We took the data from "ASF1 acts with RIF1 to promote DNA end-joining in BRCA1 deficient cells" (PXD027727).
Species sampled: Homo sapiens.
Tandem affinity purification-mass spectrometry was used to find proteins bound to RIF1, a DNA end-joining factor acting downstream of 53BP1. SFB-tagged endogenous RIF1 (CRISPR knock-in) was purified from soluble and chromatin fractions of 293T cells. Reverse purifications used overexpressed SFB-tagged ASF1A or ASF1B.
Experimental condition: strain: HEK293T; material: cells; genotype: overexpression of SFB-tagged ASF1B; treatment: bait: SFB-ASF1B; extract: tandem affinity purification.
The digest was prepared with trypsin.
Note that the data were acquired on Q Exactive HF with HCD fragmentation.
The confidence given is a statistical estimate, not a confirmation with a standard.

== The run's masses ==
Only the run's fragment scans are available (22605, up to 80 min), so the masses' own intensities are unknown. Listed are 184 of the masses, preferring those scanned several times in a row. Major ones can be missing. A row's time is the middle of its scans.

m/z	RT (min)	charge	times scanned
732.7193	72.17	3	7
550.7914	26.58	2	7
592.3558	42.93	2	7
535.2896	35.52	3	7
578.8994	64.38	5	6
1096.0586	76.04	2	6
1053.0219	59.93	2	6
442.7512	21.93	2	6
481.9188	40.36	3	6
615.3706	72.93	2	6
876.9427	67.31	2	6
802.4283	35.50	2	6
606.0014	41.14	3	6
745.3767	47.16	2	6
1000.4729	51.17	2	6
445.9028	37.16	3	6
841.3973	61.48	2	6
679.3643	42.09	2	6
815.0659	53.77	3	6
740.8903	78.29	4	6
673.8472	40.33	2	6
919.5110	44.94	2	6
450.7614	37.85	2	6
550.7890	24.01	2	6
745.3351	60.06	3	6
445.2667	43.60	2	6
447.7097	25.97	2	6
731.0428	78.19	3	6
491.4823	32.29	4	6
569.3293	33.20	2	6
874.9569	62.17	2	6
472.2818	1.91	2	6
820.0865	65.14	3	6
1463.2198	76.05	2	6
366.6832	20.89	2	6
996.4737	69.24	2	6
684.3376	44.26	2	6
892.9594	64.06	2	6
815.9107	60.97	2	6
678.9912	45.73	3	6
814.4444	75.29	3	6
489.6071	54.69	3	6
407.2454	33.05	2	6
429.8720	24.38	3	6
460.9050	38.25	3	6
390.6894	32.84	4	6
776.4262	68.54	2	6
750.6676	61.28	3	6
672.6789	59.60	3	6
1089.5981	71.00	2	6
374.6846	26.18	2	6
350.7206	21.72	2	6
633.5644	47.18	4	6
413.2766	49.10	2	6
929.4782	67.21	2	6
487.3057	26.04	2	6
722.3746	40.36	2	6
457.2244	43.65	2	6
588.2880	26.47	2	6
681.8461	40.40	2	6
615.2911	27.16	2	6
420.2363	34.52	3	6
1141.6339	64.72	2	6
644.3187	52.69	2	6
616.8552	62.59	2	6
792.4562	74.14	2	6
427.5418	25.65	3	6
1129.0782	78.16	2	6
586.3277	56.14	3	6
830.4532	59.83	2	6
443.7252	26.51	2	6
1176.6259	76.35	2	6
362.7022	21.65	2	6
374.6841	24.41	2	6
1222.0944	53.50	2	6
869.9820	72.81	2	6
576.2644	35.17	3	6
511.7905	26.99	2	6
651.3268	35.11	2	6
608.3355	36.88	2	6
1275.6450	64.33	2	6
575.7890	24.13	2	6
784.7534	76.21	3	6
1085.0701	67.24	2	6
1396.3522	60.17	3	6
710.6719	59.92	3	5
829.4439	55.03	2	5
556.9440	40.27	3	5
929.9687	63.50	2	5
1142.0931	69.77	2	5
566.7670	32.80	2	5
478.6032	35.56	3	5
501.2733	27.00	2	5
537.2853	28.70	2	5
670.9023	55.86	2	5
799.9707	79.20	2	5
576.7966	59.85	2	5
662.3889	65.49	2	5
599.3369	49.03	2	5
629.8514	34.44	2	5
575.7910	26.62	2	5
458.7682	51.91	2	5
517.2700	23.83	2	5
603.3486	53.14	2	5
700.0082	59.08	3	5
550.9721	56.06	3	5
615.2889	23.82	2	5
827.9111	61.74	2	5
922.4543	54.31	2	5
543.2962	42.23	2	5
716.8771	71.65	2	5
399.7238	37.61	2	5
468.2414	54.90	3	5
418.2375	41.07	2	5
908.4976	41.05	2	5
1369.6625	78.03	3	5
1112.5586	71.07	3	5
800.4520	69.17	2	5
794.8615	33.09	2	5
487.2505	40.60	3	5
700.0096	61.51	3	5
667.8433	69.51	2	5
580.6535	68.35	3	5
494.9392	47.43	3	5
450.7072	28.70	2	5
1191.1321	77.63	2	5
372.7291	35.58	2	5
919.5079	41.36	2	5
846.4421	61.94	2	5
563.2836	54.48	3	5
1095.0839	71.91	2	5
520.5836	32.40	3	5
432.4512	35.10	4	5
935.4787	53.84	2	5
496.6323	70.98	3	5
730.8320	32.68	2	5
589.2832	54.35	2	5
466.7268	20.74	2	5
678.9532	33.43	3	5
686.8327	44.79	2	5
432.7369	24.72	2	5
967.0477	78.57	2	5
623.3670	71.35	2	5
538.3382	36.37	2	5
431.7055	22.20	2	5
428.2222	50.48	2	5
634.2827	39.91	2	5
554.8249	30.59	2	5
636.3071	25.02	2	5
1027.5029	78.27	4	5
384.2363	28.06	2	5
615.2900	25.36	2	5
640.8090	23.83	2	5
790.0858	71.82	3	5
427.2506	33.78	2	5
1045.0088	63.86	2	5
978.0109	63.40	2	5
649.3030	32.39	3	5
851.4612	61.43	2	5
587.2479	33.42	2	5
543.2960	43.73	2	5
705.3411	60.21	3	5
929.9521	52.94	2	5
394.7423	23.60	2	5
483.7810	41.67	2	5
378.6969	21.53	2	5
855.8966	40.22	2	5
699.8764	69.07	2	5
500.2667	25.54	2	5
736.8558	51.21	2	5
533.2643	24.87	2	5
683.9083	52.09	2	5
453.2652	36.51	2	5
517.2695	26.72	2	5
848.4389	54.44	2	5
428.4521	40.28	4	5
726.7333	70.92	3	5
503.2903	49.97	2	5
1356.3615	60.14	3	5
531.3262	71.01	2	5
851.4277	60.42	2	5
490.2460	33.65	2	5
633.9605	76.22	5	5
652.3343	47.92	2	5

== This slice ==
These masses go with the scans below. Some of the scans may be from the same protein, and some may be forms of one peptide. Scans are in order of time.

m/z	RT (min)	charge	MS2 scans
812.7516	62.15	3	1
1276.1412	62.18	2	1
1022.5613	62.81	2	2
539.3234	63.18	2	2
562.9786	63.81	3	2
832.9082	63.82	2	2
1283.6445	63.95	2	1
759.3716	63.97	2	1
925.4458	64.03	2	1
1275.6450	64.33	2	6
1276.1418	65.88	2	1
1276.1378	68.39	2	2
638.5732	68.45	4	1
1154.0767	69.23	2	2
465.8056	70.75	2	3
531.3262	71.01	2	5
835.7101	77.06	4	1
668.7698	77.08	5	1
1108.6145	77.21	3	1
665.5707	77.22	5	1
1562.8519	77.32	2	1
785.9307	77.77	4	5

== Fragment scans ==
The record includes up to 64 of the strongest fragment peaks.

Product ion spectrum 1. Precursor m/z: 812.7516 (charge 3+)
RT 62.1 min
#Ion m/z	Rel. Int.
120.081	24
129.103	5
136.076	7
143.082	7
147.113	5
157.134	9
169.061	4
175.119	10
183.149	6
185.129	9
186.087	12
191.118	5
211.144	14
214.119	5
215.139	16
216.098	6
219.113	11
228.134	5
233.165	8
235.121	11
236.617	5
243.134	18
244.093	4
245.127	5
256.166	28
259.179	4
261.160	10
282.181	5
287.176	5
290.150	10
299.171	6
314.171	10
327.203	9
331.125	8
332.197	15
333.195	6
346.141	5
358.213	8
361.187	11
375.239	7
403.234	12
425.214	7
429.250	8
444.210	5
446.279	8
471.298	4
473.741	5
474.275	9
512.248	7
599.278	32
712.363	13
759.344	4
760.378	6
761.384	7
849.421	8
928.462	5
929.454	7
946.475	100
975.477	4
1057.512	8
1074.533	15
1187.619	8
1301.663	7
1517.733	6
Call: AALFALGQFSENLQPHISSYSR
Chance of being right: 99%
Protein: Importin-4 (IPO4, Q8TEX9)
Assigned peaks: immonium F 120.081; immonium Y 136.076; b(2) 143.082; internal AL-CO 157.134; y(1) 175.119; internal AL 185.129; internal GQ 186.087; internal FA-CO 191.118; internal EN-CO 216.098; internal FA 219.113; internal NL 228.134; internal LF-CO 233.165; internal PH 235.121; internal EN 244.093; y(2)-NH3 245.127; b(3) 256.166; internal LF 261.160; internal LGQ 299.171; internal SEN 331.125; internal ALF 332.197; a(4) 375.239; b(4) 403.234; y(3) 425.214; internal SENL 444.210; a(5) 446.279; y(8)^2 473.741; b(5) 474.275; y(4) 512.248; y(5) 599.278; y(6) 712.363; y(7) 849.421; y(8)-H2O 928.462; y(8)-NH3 929.454; y(8) 946.475; y(9)-NH3 1057.512; y(9) 1074.533; y(10) 1187.619; y(11) 1301.663; y(13) 1517.733

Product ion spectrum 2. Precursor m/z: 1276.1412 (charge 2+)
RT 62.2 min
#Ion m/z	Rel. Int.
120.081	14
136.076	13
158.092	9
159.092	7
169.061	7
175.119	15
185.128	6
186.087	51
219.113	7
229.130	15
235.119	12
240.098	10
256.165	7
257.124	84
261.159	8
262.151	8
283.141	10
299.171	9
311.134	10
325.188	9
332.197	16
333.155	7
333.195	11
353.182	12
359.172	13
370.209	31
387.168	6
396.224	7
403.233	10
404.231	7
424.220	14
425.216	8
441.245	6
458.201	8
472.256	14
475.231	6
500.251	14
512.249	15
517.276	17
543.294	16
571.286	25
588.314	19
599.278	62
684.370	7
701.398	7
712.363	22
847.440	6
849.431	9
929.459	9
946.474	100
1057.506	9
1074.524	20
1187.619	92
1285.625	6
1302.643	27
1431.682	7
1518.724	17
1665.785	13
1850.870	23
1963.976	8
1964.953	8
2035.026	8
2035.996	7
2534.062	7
Relative to scan 1, the neutral mass is about 115.03 Da heavier. Shared peaks include that scan's y(1), y(3), y(4), y(5), y(6), y(8), y(9) and y(10).
Call: NAALFALGQFSEN[+0.9840]LQPHISSYSR
Chance of being right: 99%
Protein: Importin-4 (IPO4, Q8TEX9)
Assigned peaks: immonium F 120.081; immonium Y 136.076; a(2) 158.092; b(2)-NH3 169.061; y(1) 175.119; internal AL 185.128; b(2) 186.087; internal FA 219.113; a(3) 229.130; internal PH 235.119; b(3)-NH3 240.098; internal AAL 256.165; b(3) 257.124; internal LF 261.159; y(2) 262.151; internal LGQ 299.171; internal ALF 332.197; internal GQF 333.155; b(4)-NH3 353.182; b(4) 370.209; internal AALF 403.233; y(3) 425.216; b(5)-NH3 500.251; y(4) 512.249; b(5) 517.276; b(6)-NH3 571.286; b(6) 588.314; y(5) 599.278; b(7)-NH3 684.370; b(7) 701.398; y(6) 712.363; y(8) 946.474; y(9)-NH3 1057.506; y(9) 1074.524; y(10) 1187.619; y(11)-NH3 1285.625; y(11) 1302.643; y(12) 1431.682; y(13) 1518.724; y(14) 1665.785; y(16) 1850.870

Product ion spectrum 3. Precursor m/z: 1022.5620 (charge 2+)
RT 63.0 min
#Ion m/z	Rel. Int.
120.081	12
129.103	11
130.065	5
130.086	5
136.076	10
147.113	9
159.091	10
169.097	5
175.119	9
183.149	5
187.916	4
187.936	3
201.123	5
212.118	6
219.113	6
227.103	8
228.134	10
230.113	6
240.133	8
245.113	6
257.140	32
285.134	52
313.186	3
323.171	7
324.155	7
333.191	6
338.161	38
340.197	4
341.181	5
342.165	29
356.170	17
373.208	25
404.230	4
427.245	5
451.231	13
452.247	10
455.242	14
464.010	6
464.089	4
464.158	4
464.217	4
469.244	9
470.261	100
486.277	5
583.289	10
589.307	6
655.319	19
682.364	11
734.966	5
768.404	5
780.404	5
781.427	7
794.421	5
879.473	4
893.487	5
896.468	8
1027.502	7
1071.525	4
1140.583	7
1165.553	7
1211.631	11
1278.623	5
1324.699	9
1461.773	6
Call: HFAVQVVDMLALHLPPEK
Chance of being right: 99%
Protein: Importin-4 (IPO4, Q8TEX9)
Assigned peaks: immonium F 120.081; y(1)-H2O 129.103; y(1)-NH3 130.086; y(1) 147.113; internal FA 219.113; internal PE 227.103; internal VQ 228.134; a(2) 257.140; b(2) 285.134; internal PPE 324.155; b(3)-H2O 338.161; b(3) 356.170; y(3) 373.208; a(4) 427.245; y(4)-H2O 452.247; b(4) 455.242; y(4) 470.261; b(5) 583.289; b(6) 682.364; b(7) 781.427; b(8) 896.468; b(9) 1027.502; b(10) 1140.583; b(11) 1211.631; b(12) 1324.699; b(13) 1461.773

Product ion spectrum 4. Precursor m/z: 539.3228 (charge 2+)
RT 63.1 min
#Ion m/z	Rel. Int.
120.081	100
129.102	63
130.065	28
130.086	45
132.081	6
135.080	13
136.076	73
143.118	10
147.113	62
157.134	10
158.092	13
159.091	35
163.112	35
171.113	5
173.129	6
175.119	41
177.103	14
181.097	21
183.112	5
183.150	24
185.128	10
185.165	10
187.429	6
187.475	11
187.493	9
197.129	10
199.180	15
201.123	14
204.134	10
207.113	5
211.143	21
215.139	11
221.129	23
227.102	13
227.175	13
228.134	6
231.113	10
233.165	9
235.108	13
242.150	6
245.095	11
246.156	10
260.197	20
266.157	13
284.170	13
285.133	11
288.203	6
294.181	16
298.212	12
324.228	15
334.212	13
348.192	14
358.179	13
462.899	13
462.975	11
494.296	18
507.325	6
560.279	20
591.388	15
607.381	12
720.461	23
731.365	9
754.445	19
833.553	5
Call: M[+15.9949]PLLLAYLK
Chance of being right: 90%
Competing matches: MP[+15.9949]LLLAYLK - 5%
Protein: Importin-4 (IPO4, Q8TEX9)
Assigned peaks for the leading candidate: y(1)-H2O 129.102; y(1)-NH3 130.086; immonium Y 136.076; y(1) 147.113; b(2)-CH4SO 181.097; b(2) 245.095; y(2) 260.197; b(3)-CH4SO 294.181; internal LLA 298.212; internal PLL 324.228; internal LAY 348.192; b(3) 358.179; y(4) 494.296; prec-CH4SO^2 507.325; b(6)-CH4SO 591.388; y(5) 607.381; y(6) 720.461; b(7)-CH4SO 754.445; y(7) 833.553

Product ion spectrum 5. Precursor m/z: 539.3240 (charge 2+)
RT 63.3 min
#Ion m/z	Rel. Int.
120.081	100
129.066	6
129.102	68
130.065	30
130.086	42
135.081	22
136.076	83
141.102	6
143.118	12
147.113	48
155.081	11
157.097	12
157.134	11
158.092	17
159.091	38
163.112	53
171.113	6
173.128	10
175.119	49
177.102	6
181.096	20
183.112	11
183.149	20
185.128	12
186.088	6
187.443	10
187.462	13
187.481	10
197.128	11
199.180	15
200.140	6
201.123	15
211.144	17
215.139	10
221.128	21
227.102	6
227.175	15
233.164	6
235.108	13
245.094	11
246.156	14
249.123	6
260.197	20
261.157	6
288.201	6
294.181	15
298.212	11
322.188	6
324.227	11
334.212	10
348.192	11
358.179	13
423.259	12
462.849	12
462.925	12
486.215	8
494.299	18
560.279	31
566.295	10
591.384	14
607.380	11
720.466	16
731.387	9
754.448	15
The same precursor as scan 4 and at about the same time. Shared peaks include scan 4's b(2), b(3), y(1), y(2), y(4), y(5) and y(6).
Call: M[+15.9949]PLLLAYLK
Chance of being right: 90%
Competing matches: MP[+15.9949]LLLAYLK - 5%
Protein: Importin-4 (IPO4, Q8TEX9)
Assigned peaks for the leading candidate: y(1)-H2O 129.102; y(1)-NH3 130.086; immonium Y 136.076; y(1) 147.113; b(2)-CH4SO 181.096; b(2) 245.094; y(2) 260.197; b(3)-CH4SO 294.181; internal LLA 298.212; internal PLL 324.227; internal LAY 348.192; b(3) 358.179; y(3) 423.259; y(4) 494.299; b(6)-CH4SO 591.384; y(5) 607.380; y(6) 720.466; b(7)-CH4SO 754.448

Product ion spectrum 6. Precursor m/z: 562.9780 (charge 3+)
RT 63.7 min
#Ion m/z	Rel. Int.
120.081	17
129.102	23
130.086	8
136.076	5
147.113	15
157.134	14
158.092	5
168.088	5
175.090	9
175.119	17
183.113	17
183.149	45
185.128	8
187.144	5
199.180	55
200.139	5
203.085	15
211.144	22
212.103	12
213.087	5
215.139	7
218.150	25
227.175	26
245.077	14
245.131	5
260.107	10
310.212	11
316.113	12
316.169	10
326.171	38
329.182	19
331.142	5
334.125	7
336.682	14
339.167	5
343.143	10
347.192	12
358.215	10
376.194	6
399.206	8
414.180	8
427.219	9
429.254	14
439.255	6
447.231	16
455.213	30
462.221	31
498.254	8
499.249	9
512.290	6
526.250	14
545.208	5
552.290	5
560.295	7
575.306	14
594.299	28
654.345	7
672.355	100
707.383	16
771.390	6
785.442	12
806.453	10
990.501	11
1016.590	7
Call: LIMAMQTLIPIDEAK
Chance of being right: 99%
Protein: Importin-4 (IPO4, Q8TEX9)
Assigned peaks: y(1)-H2O 129.102; y(1)-NH3 130.086; y(1) 147.113; internal MA-CO 175.090; internal IP-CO 183.149; internal TL-CO 187.144; a(2) 199.180; y(2)-H2O 200.139; internal MA 203.085; internal IP 211.144; internal TL 215.139; y(2) 218.150; b(2) 227.175; internal DE 245.077; internal IM 245.131; internal MQ 260.107; internal DEA 316.113; internal IMA 316.169; internal PID 326.171; y(3)-H2O 329.182; internal AMQ 331.142; internal MAM 334.125; y(6)^2 336.682; y(3) 347.192; b(3) 358.215; b(4) 429.254; internal IPID 439.255; internal PIDE 455.213; y(4) 462.221; internal PIDEA 526.250; b(5) 560.295; y(5) 575.306; y(6)-H2O 654.345; y(6) 672.355; b(7)-H2O 771.390; y(7) 785.442

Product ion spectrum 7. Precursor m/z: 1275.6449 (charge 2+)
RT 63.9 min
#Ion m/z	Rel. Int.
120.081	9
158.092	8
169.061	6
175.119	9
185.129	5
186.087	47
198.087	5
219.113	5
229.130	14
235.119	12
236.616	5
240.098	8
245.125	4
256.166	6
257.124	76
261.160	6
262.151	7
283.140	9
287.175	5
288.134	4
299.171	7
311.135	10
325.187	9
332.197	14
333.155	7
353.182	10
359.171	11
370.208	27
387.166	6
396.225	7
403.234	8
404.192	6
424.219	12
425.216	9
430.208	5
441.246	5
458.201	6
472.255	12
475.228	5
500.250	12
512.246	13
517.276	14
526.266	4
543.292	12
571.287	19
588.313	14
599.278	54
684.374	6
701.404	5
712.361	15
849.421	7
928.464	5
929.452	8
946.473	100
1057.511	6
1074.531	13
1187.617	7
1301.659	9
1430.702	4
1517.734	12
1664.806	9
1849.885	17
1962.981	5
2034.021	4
Relative to scan 2, this peptide measures about 0.99 Da lighter. The peaks in common include that scan's y(2), y(3), y(4), y(5), y(6), y(8), y(9) and y(10). Moved by the same mass: that scan's y(11) to 1301.659, y(12) to 1430.702, y(13) to 1517.734, y(14) to 1664.806, y(16) to 1849.885.
Call: NAALFALGQFSENLQPHISSYSR
Chance of being right: 99%
Protein: Importin-4 (IPO4, Q8TEX9)
Assigned peaks: immonium F 120.081; a(2) 158.092; b(2)-NH3 169.061; y(1) 175.119; internal AL 185.129; b(2) 186.087; internal FA 219.113; a(3) 229.130; internal PH 235.119; b(3)-NH3 240.098; y(2)-NH3 245.125; internal AAL 256.166; b(3) 257.124; internal LF 261.160; y(2) 262.151; internal LGQ 299.171; internal ALF 332.197; internal GQF 333.155; b(4)-NH3 353.182; b(4) 370.208; internal AALF 403.234; y(3) 425.216; b(5)-NH3 500.250; y(4) 512.246; b(5) 517.276; b(6)-NH3 571.287; b(6) 588.313; y(5) 599.278; b(7)-NH3 684.374; b(7) 701.404; y(6) 712.361; y(7) 849.421; y(8)-H2O 928.464; y(8)-NH3 929.452; y(8) 946.473; y(9)-NH3 1057.511; y(9) 1074.531; y(10) 1187.617; y(11) 1301.659; y(12) 1430.702; y(13) 1517.734; y(14) 1664.806; y(16) 1849.885; y(17) 1962.981; y(18) 2034.021

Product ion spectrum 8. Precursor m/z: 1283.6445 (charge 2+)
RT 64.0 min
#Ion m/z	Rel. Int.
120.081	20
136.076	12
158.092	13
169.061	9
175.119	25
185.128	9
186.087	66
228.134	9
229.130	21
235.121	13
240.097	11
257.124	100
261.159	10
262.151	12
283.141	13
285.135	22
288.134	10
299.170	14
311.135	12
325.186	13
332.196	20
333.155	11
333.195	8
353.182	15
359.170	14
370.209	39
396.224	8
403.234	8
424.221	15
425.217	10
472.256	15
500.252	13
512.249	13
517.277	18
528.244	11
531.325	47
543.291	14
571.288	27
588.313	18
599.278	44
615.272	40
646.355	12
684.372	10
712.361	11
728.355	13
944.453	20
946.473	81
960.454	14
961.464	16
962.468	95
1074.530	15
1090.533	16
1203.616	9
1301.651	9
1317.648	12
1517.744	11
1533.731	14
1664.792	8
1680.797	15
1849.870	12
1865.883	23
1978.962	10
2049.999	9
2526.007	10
Call: NAALFALGQFSENLQPH[+15.9949]ISSYSR
Chance of being right: 45%
Competing matches: NAALFALGQFSENLQP[+15.9949]HISSYSR - 25%; none of these - 30%
Protein: Importin-4 (IPO4, Q8TEX9), if the peptide is right
Assigned peaks for the leading candidate: immonium F 120.081; immonium Y 136.076; a(2) 158.092; b(2)-NH3 169.061; y(1) 175.119; internal AL 185.128; b(2) 186.087; internal NL 228.134; a(3) 229.130; b(3)-NH3 240.097; b(3) 257.124; internal LF 261.159; y(2) 262.151; internal LGQ 299.170; internal ALF 332.196; internal GQF 333.155; b(4)-NH3 353.182; b(4) 370.209; internal AALF 403.234; y(3) 425.217; b(5)-NH3 500.252; y(4) 512.249; b(5) 517.277; b(6)-NH3 571.288; b(6) 588.313; y(5) 599.278; b(7)-NH3 684.372; y(6) 712.361; y(8)-H2O 944.453; y(8) 962.468; y(9) 1090.533; y(10) 1203.616; y(11) 1317.648; y(13) 1533.731; y(14) 1680.797; y(16) 1865.883; y(17) 1978.962; y(18) 2049.999

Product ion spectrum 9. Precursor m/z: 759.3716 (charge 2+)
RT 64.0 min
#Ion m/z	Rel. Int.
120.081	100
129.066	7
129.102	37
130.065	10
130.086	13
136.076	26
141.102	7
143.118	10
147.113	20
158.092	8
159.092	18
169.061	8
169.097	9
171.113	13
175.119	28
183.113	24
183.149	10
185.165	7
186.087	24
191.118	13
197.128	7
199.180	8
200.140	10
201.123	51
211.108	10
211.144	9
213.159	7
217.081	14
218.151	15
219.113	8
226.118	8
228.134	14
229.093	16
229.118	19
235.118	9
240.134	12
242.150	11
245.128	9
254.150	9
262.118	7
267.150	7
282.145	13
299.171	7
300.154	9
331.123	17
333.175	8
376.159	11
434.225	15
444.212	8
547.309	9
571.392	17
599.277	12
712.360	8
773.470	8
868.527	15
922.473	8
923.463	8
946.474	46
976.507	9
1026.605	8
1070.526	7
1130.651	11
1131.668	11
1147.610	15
Compared with scan 1, this peptide measures about 918.50 Da lighter. The peaks in common include scan 1's y(1), y(5), y(6) and y(8).
Call: SENLQPHISSYSR
Chance of being right: 99%
Protein: Importin-4 (IPO4, Q8TEX9)
Assigned peaks: immonium Y 136.076; y(1)-NH3 158.092; y(1) 175.119; b(2) 217.081; y(2)-NH3 245.128; b(3) 331.123; b(4) 444.212; y(5) 599.277; y(6) 712.360; y(8) 946.474

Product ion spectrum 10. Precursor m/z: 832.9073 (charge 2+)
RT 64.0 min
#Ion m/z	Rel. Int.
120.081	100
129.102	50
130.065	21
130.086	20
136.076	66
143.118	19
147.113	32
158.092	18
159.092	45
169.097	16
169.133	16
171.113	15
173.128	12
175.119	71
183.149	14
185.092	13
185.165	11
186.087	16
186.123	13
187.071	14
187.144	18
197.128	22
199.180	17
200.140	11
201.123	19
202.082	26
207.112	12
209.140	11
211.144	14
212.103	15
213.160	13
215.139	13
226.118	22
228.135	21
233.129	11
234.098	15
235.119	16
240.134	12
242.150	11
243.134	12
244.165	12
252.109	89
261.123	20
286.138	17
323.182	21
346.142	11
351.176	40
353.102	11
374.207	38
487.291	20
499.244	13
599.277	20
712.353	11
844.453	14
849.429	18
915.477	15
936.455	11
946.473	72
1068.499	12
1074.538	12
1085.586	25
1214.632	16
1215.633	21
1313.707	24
Relative to scan 9, this peptide measures about 147.07 Da heavier. Shared peaks include scan 9's y(1), y(5), y(6) and y(8).
Call: FSENLQPHISSYSR
Chance of being right: 85%
Competing matches: none of these - 15%
Protein: Importin-4 (IPO4, Q8TEX9)
Assigned peaks: immonium F 120.081; immonium Y 136.076; y(1)-NH3 158.092; y(1) 175.119; a(2) 207.112; b(3)-H2O 346.142; y(5) 599.277; y(6) 712.353; y(7) 849.429; y(8) 946.473; y(9) 1074.538

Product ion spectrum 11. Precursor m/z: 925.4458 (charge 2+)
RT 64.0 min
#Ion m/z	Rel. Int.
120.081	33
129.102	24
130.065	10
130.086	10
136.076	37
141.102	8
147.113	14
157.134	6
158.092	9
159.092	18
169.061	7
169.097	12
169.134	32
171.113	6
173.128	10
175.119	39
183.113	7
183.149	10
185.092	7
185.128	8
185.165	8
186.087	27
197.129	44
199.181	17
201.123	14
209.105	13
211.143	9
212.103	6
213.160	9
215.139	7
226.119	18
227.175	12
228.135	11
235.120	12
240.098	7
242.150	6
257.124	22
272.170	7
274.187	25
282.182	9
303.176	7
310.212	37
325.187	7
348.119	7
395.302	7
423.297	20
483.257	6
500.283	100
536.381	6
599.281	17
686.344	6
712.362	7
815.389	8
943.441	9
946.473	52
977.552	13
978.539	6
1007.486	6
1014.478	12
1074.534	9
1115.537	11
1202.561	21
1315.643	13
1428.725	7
Against scan 10, the neutral mass is about 185.08 Da heavier. The peaks in common include that scan's y(1), y(5), y(6), y(8) and y(9).
Call: GQFSENLQPHISSYSR
Chance of being right: 80%
Competing matches: none of these - 20%
Protein: Importin-4 (IPO4, Q8TEX9), if the peptide is right
Assigned peaks: immonium F 120.081; immonium Y 136.076; a(2) 158.092; b(2)-NH3 169.061; y(1) 175.119; b(2) 186.087; y(5) 599.281; y(6) 712.362; y(8) 946.473; y(9) 1074.534

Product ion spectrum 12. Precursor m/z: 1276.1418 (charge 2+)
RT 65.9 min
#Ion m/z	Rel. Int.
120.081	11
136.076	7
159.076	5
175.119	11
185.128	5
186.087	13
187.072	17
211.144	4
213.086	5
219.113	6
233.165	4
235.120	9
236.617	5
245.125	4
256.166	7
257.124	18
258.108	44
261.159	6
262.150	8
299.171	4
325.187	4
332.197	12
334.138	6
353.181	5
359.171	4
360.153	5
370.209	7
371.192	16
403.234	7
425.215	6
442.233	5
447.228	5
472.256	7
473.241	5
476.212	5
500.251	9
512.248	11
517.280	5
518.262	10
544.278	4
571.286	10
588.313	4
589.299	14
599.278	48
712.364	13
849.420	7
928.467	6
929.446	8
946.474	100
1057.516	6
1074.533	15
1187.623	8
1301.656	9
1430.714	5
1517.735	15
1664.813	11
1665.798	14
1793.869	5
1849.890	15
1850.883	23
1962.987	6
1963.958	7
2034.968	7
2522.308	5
The same precursor as scan 2, but 4 min later. A modification may sit on another residue here, which would move the fragments between the two sites. Shared peaks include scan 2's y(2), y(3), y(4), y(5), y(6), y(8), y(9) and y(10).
Call: N[+0.9840]AALFALGQFSENLQPHISSYSR
Chance of being right: 50%
Competing matches: NAALFALGQFSENLQPHISSYSR isolated at M+1 - 35%; NAALFALGQ[+0.9840]FSENLQPHISSYSR - 10%
Protein: Importin-4 (IPO4, Q8TEX9)
Assigned peaks for the leading candidate: immonium F 120.081; immonium Y 136.076; a(2) 159.076; y(1) 175.119; internal AL 185.128; internal GQ 186.087; b(2) 187.072; internal FA 219.113; internal LF-CO 233.165; internal PH 235.120; y(2)-NH3 245.125; internal AAL 256.166; b(3) 258.108; internal LF 261.159; y(2) 262.150; internal LGQ 299.171; internal ALF 332.197; b(4)-H2O 353.181; internal ALGQ 370.209; b(4) 371.192; internal AALF 403.234; y(3) 425.215; b(5)-H2O 500.251; y(4) 512.248; b(5) 518.262; b(6)-H2O 571.286; b(6) 589.299; y(5) 599.278; y(6) 712.364; y(7) 849.420; y(8)-H2O 928.467; y(8)-NH3 929.446; y(8) 946.474; y(9)-NH3 1057.516; y(9) 1074.533; y(10) 1187.623; y(11) 1301.656; y(12) 1430.714; y(13) 1517.735; y(14) 1664.813; y(16) 1849.890; y(16) isotope 1850.883; y(17) 1962.987

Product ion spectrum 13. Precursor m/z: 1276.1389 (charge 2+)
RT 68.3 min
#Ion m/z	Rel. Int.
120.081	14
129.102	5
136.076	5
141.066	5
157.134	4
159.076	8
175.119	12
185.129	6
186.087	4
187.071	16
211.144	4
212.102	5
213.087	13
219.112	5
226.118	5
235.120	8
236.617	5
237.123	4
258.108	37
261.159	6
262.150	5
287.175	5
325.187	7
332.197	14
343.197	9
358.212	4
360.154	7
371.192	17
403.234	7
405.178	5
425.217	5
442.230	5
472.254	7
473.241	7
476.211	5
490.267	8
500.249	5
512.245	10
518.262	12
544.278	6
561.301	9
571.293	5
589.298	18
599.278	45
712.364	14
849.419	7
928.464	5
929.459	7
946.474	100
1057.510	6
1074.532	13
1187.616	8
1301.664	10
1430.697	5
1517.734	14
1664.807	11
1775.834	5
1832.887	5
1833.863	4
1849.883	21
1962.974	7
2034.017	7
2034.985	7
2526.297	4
Same precursor as scan 2, but 6 min later. A modification may sit on another residue here, which would move the fragments between the two sites. Shared peaks include scan 2's y(2), y(3), y(4), y(5), y(6), y(8), y(9) and y(10).
Call: N[+0.9840]AALFALGQFSENLQPHISSYSR
Chance of being right: 95%
Protein: Importin-4 (IPO4, Q8TEX9)
Assigned peaks: immonium F 120.081; immonium Y 136.076; internal AL-CO 157.134; a(2) 159.076; y(1) 175.119; internal AL 185.129; internal GQ 186.087; b(2) 187.071; internal FA 219.112; internal QP 226.118; internal PH 235.120; b(3) 258.108; internal LF 261.159; y(2) 262.150; internal ALF 332.197; a(4) 343.197; b(4) 371.192; internal AALF 403.234; y(3) 425.217; a(5) 490.267; b(5)-H2O 500.249; y(4) 512.245; b(5) 518.262; a(6) 561.301; b(6)-H2O 571.293; b(6) 589.298; y(5) 599.278; y(6) 712.364; y(7) 849.419; y(8)-H2O 928.464; y(8) 946.474; y(9)-NH3 1057.510; y(9) 1074.532; y(10) 1187.616; y(11) 1301.664; y(12) 1430.697; y(13) 1517.734; y(14) 1664.807; y(15)-NH3 1775.834; y(16) 1849.883; y(17) 1962.974; y(18) 2034.017

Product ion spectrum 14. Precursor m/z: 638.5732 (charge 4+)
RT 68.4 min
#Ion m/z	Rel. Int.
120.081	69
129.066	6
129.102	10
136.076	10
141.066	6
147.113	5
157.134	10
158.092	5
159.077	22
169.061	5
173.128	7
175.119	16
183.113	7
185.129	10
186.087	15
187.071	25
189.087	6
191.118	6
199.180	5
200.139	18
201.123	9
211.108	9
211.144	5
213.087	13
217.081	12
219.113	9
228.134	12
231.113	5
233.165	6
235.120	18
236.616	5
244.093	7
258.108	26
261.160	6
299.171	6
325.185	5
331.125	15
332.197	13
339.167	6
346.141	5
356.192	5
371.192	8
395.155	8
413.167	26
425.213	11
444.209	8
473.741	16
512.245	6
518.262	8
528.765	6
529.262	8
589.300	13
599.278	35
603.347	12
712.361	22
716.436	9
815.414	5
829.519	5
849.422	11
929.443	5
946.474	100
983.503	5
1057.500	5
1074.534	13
Same neutral mass as scan 13, at another charge and at about the same time. Recurring here: that scan's y(1), y(3), y(4), y(5), y(6), y(7), y(8) and y(9).
Call: N[+0.9840]AALFALGQFSENLQPHISSYSR
Chance of being right: 95%
Protein: Importin-4 (IPO4, Q8TEX9)
Assigned peaks: immonium F 120.081; immonium Y 136.076; internal AL-CO 157.134; y(1)-NH3 158.092; a(2) 159.077; b(2)-H2O 169.061; internal IS-CO 173.128; y(1) 175.119; internal IS-H2O 183.113; internal AL 185.129; internal GQ 186.087; b(2) 187.071; internal SE-CO 189.087; internal FA-CO 191.118; internal NL-CO 200.139; internal IS 201.123; internal SE 217.081; internal FA 219.113; internal NL 228.134; internal LF-CO 233.165; internal PH 235.120; internal EN 244.093; b(3) 258.108; internal LF 261.160; internal LGQ 299.171; internal SEN 331.125; internal ALF 332.197; internal NLQ 356.192; b(4) 371.192; y(3) 425.213; internal SENL 444.209; y(8)^2 473.741; y(4) 512.245; b(5) 518.262; y(9)-H2O^2 528.765; y(9)-NH3^2 529.262; b(6) 589.300; y(5) 599.278; y(6) 712.361; y(7) 849.422; y(8)-NH3 929.443; y(8) 946.474; y(9)-NH3 1057.500; y(9) 1074.534

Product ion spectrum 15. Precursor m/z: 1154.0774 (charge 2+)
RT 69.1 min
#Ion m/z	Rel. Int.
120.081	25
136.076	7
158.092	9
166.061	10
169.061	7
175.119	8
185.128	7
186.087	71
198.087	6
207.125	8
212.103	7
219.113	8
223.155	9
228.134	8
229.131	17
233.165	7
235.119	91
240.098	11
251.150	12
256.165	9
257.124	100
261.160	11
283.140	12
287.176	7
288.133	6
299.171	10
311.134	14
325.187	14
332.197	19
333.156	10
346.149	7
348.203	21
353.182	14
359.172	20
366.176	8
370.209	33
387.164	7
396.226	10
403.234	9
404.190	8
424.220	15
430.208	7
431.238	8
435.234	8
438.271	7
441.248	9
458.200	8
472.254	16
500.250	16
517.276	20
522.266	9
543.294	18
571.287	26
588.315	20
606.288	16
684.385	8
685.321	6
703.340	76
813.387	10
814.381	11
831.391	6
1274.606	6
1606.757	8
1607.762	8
Against scan 7, this peptide measures about 243.14 Da lighter. Recurring here: scan 7's b(2), b(3), b(4), b(5) and b(6). Shifted by that mass: scan 7's y(7) to 606.288 (y(5) here), y(8) to 703.340 (y(6) here), y(9) to 831.391 (y(7) here), y(13) to 1274.606 (y(11) here), y(16) to 1606.757 (y(14) here).
Call: NAALFALGQFSENLQPHISSY
Chance of being right: 99%
Protein: Importin-4 (IPO4, Q8TEX9)
Assigned peaks: immonium F 120.081; immonium Y 136.076; a(2) 158.092; b(2)-NH3 169.061; internal AL 185.128; b(2) 186.087; internal PH-CO 207.125; internal FA 219.113; internal HI-CO 223.155; internal NL 228.134; a(3) 229.131; internal LF-CO 233.165; internal PH 235.119; b(3)-NH3 240.098; internal HI 251.150; internal AAL 256.165; b(3) 257.124; internal LF 261.160; internal LGQ 299.171; internal ALF 332.197; internal GQF 333.156; internal PHI 348.203; b(4)-NH3 353.182; b(4) 370.209; internal AALF 403.234; internal PHIS 435.234; b(5)-NH3 500.250; b(5) 517.276; internal PHISS 522.266; b(6)-NH3 571.287; b(6) 588.315; y(5) 606.288; y(6) 703.340; y(7)-H2O 813.387; y(7) 831.391; y(11) 1274.606; y(14) 1606.757; y(14) isotope 1607.762

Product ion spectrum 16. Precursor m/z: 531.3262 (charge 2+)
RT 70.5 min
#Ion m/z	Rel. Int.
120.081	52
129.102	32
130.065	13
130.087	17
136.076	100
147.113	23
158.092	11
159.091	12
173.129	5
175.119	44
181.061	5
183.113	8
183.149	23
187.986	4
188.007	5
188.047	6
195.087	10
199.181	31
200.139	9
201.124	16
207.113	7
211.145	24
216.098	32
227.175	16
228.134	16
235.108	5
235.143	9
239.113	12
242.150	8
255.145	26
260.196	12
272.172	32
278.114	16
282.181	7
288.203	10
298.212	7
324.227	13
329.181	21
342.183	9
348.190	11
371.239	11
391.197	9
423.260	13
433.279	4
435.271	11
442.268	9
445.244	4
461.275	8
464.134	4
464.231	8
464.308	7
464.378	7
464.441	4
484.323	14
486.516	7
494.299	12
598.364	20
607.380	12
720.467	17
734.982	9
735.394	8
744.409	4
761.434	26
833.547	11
Against scan 4, this peptide measures about 15.99 Da lighter. Recurring here: scan 4's y(1), y(2), y(4), y(5), y(6) and y(7). Moved by the same mass: scan 4's b(3) to 342.183.
Call: MPLLLAYLK
Chance of being right: 99%
Protein: Importin-4 (IPO4, Q8TEX9)
Assigned peaks: y(1)-H2O 129.102; y(1)-NH3 130.087; immonium Y 136.076; y(1) 147.113; y(2) 260.196; internal LLA 298.212; internal PLL 324.227; b(3) 342.183; internal LAY 348.190; y(3) 423.260; internal LLAY 461.275; y(4) 494.299; y(5) 607.380; y(6) 720.467; y(7) 833.547

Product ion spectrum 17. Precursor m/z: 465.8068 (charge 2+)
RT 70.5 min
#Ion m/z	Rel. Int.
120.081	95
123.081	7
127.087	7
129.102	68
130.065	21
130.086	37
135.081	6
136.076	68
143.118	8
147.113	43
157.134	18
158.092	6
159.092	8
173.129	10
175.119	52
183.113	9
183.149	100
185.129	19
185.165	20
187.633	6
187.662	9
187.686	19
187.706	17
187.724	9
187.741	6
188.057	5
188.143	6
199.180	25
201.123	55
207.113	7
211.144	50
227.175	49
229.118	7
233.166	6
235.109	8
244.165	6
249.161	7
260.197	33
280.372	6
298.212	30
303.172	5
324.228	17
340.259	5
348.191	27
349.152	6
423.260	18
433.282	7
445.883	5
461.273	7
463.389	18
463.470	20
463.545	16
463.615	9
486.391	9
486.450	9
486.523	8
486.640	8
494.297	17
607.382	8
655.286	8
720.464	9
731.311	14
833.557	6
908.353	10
Compared with scan 16, this peptide measures about 131.04 Da lighter. The peaks in common include that scan's y(1), y(2), y(3), y(4), y(5), y(6) and y(7). Shifted by that mass: that scan's b(3) to 211.144 (b(2) here).
Call: PLLLAYLK
Chance of being right: 99%
Protein: Importin-4 (IPO4, Q8TEX9)
Assigned peaks: y(1)-H2O 129.102; y(1)-NH3 130.086; immonium Y 136.076; y(1) 147.113; a(2) 183.149; b(2) 211.144; y(2) 260.197; internal LLA 298.212; b(3) 324.228; internal LLL 340.259; internal LAY 348.191; y(3) 423.260; internal LLAY 461.273; y(4) 494.297; y(5) 607.382; y(6) 720.464; y(7) 833.557

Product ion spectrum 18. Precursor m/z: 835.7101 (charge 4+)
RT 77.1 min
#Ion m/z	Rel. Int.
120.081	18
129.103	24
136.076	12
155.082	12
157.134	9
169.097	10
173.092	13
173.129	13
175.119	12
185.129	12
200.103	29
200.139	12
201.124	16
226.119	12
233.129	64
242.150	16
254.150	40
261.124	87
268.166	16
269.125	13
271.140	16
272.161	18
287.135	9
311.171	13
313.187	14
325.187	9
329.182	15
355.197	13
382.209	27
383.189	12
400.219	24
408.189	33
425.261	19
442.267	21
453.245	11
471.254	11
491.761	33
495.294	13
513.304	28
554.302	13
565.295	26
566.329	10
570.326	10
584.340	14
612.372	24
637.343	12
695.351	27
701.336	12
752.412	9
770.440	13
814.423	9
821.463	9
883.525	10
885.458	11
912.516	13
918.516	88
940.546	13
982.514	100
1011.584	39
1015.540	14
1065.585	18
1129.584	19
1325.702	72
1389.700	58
Call: AKELAVSALGAIATAAQASLLPYFPAIM[+15.9949]EHLR
Chance of being right: 99%
Protein: Importin-4 (IPO4, Q8TEX9)
Assigned peaks: immonium F 120.081; immonium Y 136.076; internal AT-H2O 155.082; internal LA-CO 157.134; internal PA 169.097; internal AT 173.092; internal SL-CO 173.129; y(1) 175.119; internal LA 185.129; internal AQ 200.103; b(2) 200.139; internal SL 201.124; internal PY-CO 233.129; internal ALG 242.150; internal SAL-H2O 254.150; internal PY 261.124; internal QAS-H2O 269.125; internal AAQ 271.140; internal SAL 272.161; internal QAS 287.135; b(3)-H2O 311.171; internal ALGA 313.187; b(3) 329.182; internal QASL 400.219; internal PYF 408.189; y(3) 425.261; b(4) 442.267; y(8)^2 491.761; b(5)-H2O 495.294; b(5) 513.304; y(4) 554.302; y(9)^2 565.295; b(6) 612.372; y(5)-CH4SO 637.343; y(11)^2 695.351; y(5) 701.336; b(8) 770.440; y(6) 814.423; y(7)-CH4SO 821.463; b(9) 883.525; y(7) 885.458; y(8)-CH4SO 918.516; b(10) 940.546; y(8) 982.514; b(11) 1011.584; y(9)-CH4SO 1065.585; y(9) 1129.584; y(11)-CH4SO 1325.702; y(11) 1389.700

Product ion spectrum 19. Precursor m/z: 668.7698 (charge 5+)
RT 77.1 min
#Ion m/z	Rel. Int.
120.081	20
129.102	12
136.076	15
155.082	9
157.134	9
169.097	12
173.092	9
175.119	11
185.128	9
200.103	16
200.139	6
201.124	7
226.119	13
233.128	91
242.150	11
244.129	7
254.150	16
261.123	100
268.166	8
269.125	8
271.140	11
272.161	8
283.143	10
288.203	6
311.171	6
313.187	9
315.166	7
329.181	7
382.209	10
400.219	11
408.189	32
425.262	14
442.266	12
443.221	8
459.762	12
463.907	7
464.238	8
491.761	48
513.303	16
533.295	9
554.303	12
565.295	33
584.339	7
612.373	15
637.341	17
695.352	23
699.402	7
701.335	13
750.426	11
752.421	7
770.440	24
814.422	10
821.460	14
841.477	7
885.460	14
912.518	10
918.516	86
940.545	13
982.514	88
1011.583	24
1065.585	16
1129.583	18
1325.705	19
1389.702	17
Same neutral mass as scan 18, at another charge and at about the same time. The peaks in common include scan 18's y(6), y(7), y(8), y(8)^2, y(9), y(9)^2, y(11) and y(11)^2.
Call: AKELAVSALGAIATAAQASLLPYFPAIM[+15.9949]EHLR
Chance of being right: 99%
Protein: Importin-4 (IPO4, Q8TEX9)
Assigned peaks: immonium F 120.081; immonium Y 136.076; internal AT-H2O 155.082; internal LA-CO 157.134; internal PA 169.097; internal AT 173.092; y(1) 175.119; internal LA 185.128; internal AQ 200.103; b(2) 200.139; internal SL 201.124; internal ATA-H2O 226.119; internal PY-CO 233.128; internal ALG 242.150; internal ATA 244.129; internal SAL-H2O 254.150; internal PY 261.123; internal AAQ 271.140; internal SAL 272.161; y(2) 288.203; b(3)-H2O 311.171; internal ALGA 313.187; internal ATAA 315.166; b(3) 329.181; internal QASL 400.219; internal PYF 408.189; y(3) 425.262; b(4) 442.266; y(8)-CH4SO^2 459.762; y(11)^3 463.907; y(11)^3 isotope 464.238; y(8)^2 491.761; b(5) 513.303; y(9)-CH4SO^2 533.295; y(4) 554.303; y(9)^2 565.295; b(6) 612.373; y(5)-CH4SO 637.341; y(11)^2 695.352; b(7) 699.402; y(5) 701.335; y(6)-CH4SO 750.426; b(8) 770.440; y(6) 814.422; y(7)-CH4SO 821.460; y(7) 885.460; y(8)-CH4SO 918.516; b(10) 940.545; y(8) 982.514; b(11) 1011.583; y(9)-CH4SO 1065.585; y(9) 1129.583; y(11)-CH4SO 1325.705; y(11) 1389.702

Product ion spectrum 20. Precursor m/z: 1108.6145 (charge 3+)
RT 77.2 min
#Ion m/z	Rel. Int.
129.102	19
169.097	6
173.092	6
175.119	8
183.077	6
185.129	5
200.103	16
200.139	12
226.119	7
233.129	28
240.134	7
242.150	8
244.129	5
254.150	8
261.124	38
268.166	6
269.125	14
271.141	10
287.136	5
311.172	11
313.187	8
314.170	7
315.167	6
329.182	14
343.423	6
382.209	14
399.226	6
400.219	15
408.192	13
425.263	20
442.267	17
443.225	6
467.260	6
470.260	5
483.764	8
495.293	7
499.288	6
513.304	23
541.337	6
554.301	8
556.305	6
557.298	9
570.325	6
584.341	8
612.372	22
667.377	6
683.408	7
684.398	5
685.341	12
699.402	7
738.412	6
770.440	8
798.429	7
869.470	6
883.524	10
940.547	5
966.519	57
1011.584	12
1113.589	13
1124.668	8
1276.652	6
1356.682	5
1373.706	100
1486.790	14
Against scan 18, the neutral mass is about 15.99 Da lighter. Recurring here: scan 18's b(6), b(8), b(9), b(10), b(11), y(1), y(3) and y(4). Moved by the same mass, divided by the ion's charge: that scan's y(5) to 685.341, y(6) to 798.429, y(7) to 869.470, y(8) to 966.519, y(8)^2 to 483.764.
Call: AKELAVSALGAIATAAQASLLPYFPAIMEHLR
Chance of being right: 99%
Protein: Importin-4 (IPO4, Q8TEX9)
Assigned peaks: internal PA 169.097; internal AT 173.092; y(1) 175.119; internal LA 185.129; internal AQ 200.103; b(2) 200.139; internal ATA-H2O 226.119; internal PY-CO 233.129; internal ALG 242.150; internal ATA 244.129; internal PY 261.124; internal QAS-H2O 269.125; internal AAQ 271.141; internal QAS 287.136; b(3)-H2O 311.172; internal ALGA 313.187; internal ELA 314.170; internal ATAA 315.167; b(3) 329.182; internal QASL 400.219; internal PYF 408.192; y(3) 425.263; b(4) 442.267; y(8)^2 483.764; b(5)-H2O 495.293; b(5) 513.304; y(4) 554.301; y(9)^2 557.298; b(6) 612.372; b(15)^2 684.398; y(5) 685.341; b(7) 699.402; b(8) 770.440; y(6) 798.429; y(7) 869.470; b(9) 883.524; b(10) 940.547; y(8) 966.519; b(11) 1011.584; y(9) 1113.589; b(12) 1124.668; y(10) 1276.652; y(11)-NH3 1356.682; y(11) 1373.706; y(12) 1486.790

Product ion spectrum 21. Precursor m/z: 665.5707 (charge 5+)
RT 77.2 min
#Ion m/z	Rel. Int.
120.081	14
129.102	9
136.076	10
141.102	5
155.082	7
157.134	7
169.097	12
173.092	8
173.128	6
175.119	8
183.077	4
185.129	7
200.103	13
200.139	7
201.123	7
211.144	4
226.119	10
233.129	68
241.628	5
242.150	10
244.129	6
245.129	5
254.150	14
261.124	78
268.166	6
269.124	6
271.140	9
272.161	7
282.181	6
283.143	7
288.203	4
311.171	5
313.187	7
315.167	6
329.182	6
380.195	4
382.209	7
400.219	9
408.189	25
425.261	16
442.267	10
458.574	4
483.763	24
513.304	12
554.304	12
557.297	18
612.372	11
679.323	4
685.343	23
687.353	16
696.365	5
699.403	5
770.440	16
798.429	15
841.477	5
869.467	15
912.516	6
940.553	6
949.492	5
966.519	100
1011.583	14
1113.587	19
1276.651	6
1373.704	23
The same neutral mass as scan 20, at another charge and at about the same time. Recurring here: that scan's y(6), y(7), y(8), y(8)^2, y(9), y(9)^2, y(10) and y(11).
Call: AKELAVSALGAIATAAQASLLPYFPAIMEHLR
Chance of being right: 99%
Protein: Importin-4 (IPO4, Q8TEX9)
Assigned peaks: immonium F 120.081; immonium Y 136.076; internal PA-CO 141.102; internal AT-H2O 155.082; internal LA-CO 157.134; internal PA 169.097; internal AT 173.092; internal SL-CO 173.128; y(1) 175.119; internal LA 185.129; internal AQ 200.103; b(2) 200.139; internal SL 201.123; internal LP 211.144; internal ATA-H2O 226.119; internal PY-CO 233.129; internal ALG 242.150; internal ATA 244.129; internal FP 245.129; internal SAL-H2O 254.150; internal PY 261.124; internal AAQ 271.140; internal SAL 272.161; internal PAI 282.181; y(2) 288.203; b(3)-H2O 311.171; internal ALGA 313.187; internal ATAA 315.167; b(3) 329.182; internal EHL 380.195; internal QASL 400.219; internal PYF 408.189; y(3) 425.261; b(4) 442.267; y(11)^3 458.574; y(8)^2 483.763; b(5) 513.304; y(4) 554.304; y(9)^2 557.297; b(6) 612.372; internal PAIMEH 679.323; y(5) 685.343; y(11)^2 687.353; b(7) 699.403; b(8) 770.440; y(6) 798.429; y(7) 869.467; b(10) 940.553; y(8)-NH3 949.492; y(8) 966.519; b(11) 1011.583; y(9) 1113.587; y(10) 1276.651; y(11) 1373.704

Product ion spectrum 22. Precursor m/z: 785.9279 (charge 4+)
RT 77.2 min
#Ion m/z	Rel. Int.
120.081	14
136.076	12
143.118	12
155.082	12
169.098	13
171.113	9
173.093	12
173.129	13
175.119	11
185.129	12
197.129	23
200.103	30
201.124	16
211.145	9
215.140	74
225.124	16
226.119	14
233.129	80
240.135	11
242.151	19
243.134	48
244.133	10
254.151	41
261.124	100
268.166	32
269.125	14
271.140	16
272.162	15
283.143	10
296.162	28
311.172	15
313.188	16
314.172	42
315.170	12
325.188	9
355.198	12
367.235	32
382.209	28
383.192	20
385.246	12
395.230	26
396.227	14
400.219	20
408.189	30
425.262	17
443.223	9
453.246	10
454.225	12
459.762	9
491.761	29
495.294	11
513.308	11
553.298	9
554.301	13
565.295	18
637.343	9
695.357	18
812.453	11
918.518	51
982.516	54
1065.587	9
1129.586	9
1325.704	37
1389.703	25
Compared with scan 18, the neutral mass is about 199.13 Da lighter. Shared peaks include scan 18's y(3), y(4), y(8), y(8)^2, y(9), y(9)^2, y(11) and y(11)^2. Moved by the same mass: that scan's b(4) to 243.134 (b(2) here), b(5) to 314.172 (b(3) here), b(11) to 812.453 (b(9) here).
Call: ELAVSALGAIATAAQASLLPYFPAIM[+15.9949]EHLR
Chance of being right: 90%
Protein: Importin-4 (IPO4, Q8TEX9)
Assigned peaks: immonium F 120.081; immonium Y 136.076; y(1) 175.119; a(2) 215.140; b(2)-H2O 225.124; internal ALG 242.151; b(2) 243.134; internal SAL-H2O 254.151; internal AAQ 271.140; internal SAL 272.162; b(3)-H2O 296.162; internal ALGA 313.188; b(3) 314.172; internal ASLL 385.246; b(4)-H2O 395.230; internal QASL 400.219; y(3) 425.262; y(8)-CH4SO^2 459.762; y(8)^2 491.761; b(6)-H2O 553.298; y(4) 554.301; y(9)^2 565.295; y(5)-CH4SO 637.343; y(11)^2 695.357; b(9) 812.453; y(8)-CH4SO 918.518; y(8) 982.516; y(9)-CH4SO 1065.587; y(9) 1129.586; y(11)-CH4SO 1325.704; y(11) 1389.703

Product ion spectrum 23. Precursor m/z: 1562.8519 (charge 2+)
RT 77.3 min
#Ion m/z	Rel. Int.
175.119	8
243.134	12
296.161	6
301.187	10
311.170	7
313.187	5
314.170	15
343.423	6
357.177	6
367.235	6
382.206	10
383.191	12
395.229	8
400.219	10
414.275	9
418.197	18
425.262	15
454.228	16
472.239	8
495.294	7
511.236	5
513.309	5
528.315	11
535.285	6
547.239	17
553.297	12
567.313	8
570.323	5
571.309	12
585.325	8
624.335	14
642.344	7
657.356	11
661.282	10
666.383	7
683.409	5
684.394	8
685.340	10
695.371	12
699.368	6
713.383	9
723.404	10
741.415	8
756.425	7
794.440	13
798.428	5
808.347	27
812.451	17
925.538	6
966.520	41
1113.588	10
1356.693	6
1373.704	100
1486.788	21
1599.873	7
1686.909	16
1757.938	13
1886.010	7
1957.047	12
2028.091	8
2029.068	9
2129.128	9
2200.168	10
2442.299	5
Relative to scan 22, this peptide measures about 15.99 Da lighter. Recurring here: scan 22's b(2), b(3), b(9), y(1) and y(3). Moved by the same mass: that scan's y(8) to 966.520, y(9) to 1113.588, y(11) to 1373.704.
Call: ELAVSALGAIATAAQASLLPYFPAIMEHLR
Chance of being right: 99%
Protein: Importin-4 (IPO4, Q8TEX9)
Assigned peaks: y(1) 175.119; b(2) 243.134; b(3)-H2O 296.161; internal ALGA 313.187; b(3) 314.170; b(4)-H2O 395.229; internal QASL 400.219; y(3) 425.262; internal IMEH 511.236; b(6)-H2O 553.297; b(6) 571.309; b(7)-H2O 666.383; b(7) 684.394; y(5) 685.340; b(8)-H2O 723.404; b(8) 741.415; b(9)-H2O 794.440; y(6) 798.428; b(9) 812.451; b(10) 925.538; y(8) 966.520; y(9) 1113.588; y(11)-NH3 1356.693; y(11) 1373.704; y(12) 1486.788; y(13) 1599.873; y(14) 1686.909; y(15) 1757.938; y(16) 1886.010; y(17) 1957.047; y(18) 2028.091; y(19) 2129.128; y(20) 2200.168

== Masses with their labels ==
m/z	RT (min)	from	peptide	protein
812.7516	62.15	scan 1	AALFALGQFSENLQPHISSYSR	IPO4
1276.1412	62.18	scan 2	NAALFALGQFSEN[+0.9840]LQPHISSYSR	IPO4
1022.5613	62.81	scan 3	HFAVQVVDMLALHLPPEK	IPO4
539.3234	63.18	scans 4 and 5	M[+15.9949]PLLLAYLK (site uncertain)	IPO4
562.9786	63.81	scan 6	LIMAMQTLIPIDEAK	IPO4
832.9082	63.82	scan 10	FSENLQPHISSYSR	IPO4
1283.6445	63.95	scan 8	NAALFALGQFSENLQPH[+15.9949]ISSYSR (only a guess)	IPO4, if the peptide is right
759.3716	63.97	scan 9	SENLQPHISSYSR	IPO4
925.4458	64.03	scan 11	GQFSENLQPHISSYSR (uncertain)	IPO4, if the peptide is right
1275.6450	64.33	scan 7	NAALFALGQFSENLQPHISSYSR	IPO4
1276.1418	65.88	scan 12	N[+0.9840]AALFALGQFSENLQPHISSYSR (modification uncertain)	IPO4
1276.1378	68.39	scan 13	N[+0.9840]AALFALGQFSENLQPHISSYSR	IPO4
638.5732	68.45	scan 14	N[+0.9840]AALFALGQFSENLQPHISSYSR	IPO4
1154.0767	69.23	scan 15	NAALFALGQFSENLQPHISSY	IPO4
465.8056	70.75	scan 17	PLLLAYLK	IPO4
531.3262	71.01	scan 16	MPLLLAYLK	IPO4
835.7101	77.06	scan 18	AKELAVSALGAIATAAQASLLPYFPAIM[+15.9949]EHLR	IPO4
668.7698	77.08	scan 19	AKELAVSALGAIATAAQASLLPYFPAIM[+15.9949]EHLR	IPO4
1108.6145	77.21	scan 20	AKELAVSALGAIATAAQASLLPYFPAIMEHLR	IPO4
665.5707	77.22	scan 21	AKELAVSALGAIATAAQASLLPYFPAIMEHLR	IPO4
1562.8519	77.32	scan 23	ELAVSALGAIATAAQASLLPYFPAIMEHLR	IPO4
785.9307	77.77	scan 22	ELAVSALGAIATAAQASLLPYFPAIM[+15.9949]EHLR	IPO4

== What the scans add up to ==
- Scans 1, 2, 3, 4, 5, 6, 7, 9, 10, 12, 13, 14, 15, 16, 17, 18, 19, 20, 21, 22 and 23: 11 peptides of Importin-4 (IPO4, Q8TEX9). These scans cover residues 206-220, 331-348, 412-434, 437-445 and 496-527 of its 1081 residues. Scans 8 and 11 may belong here too.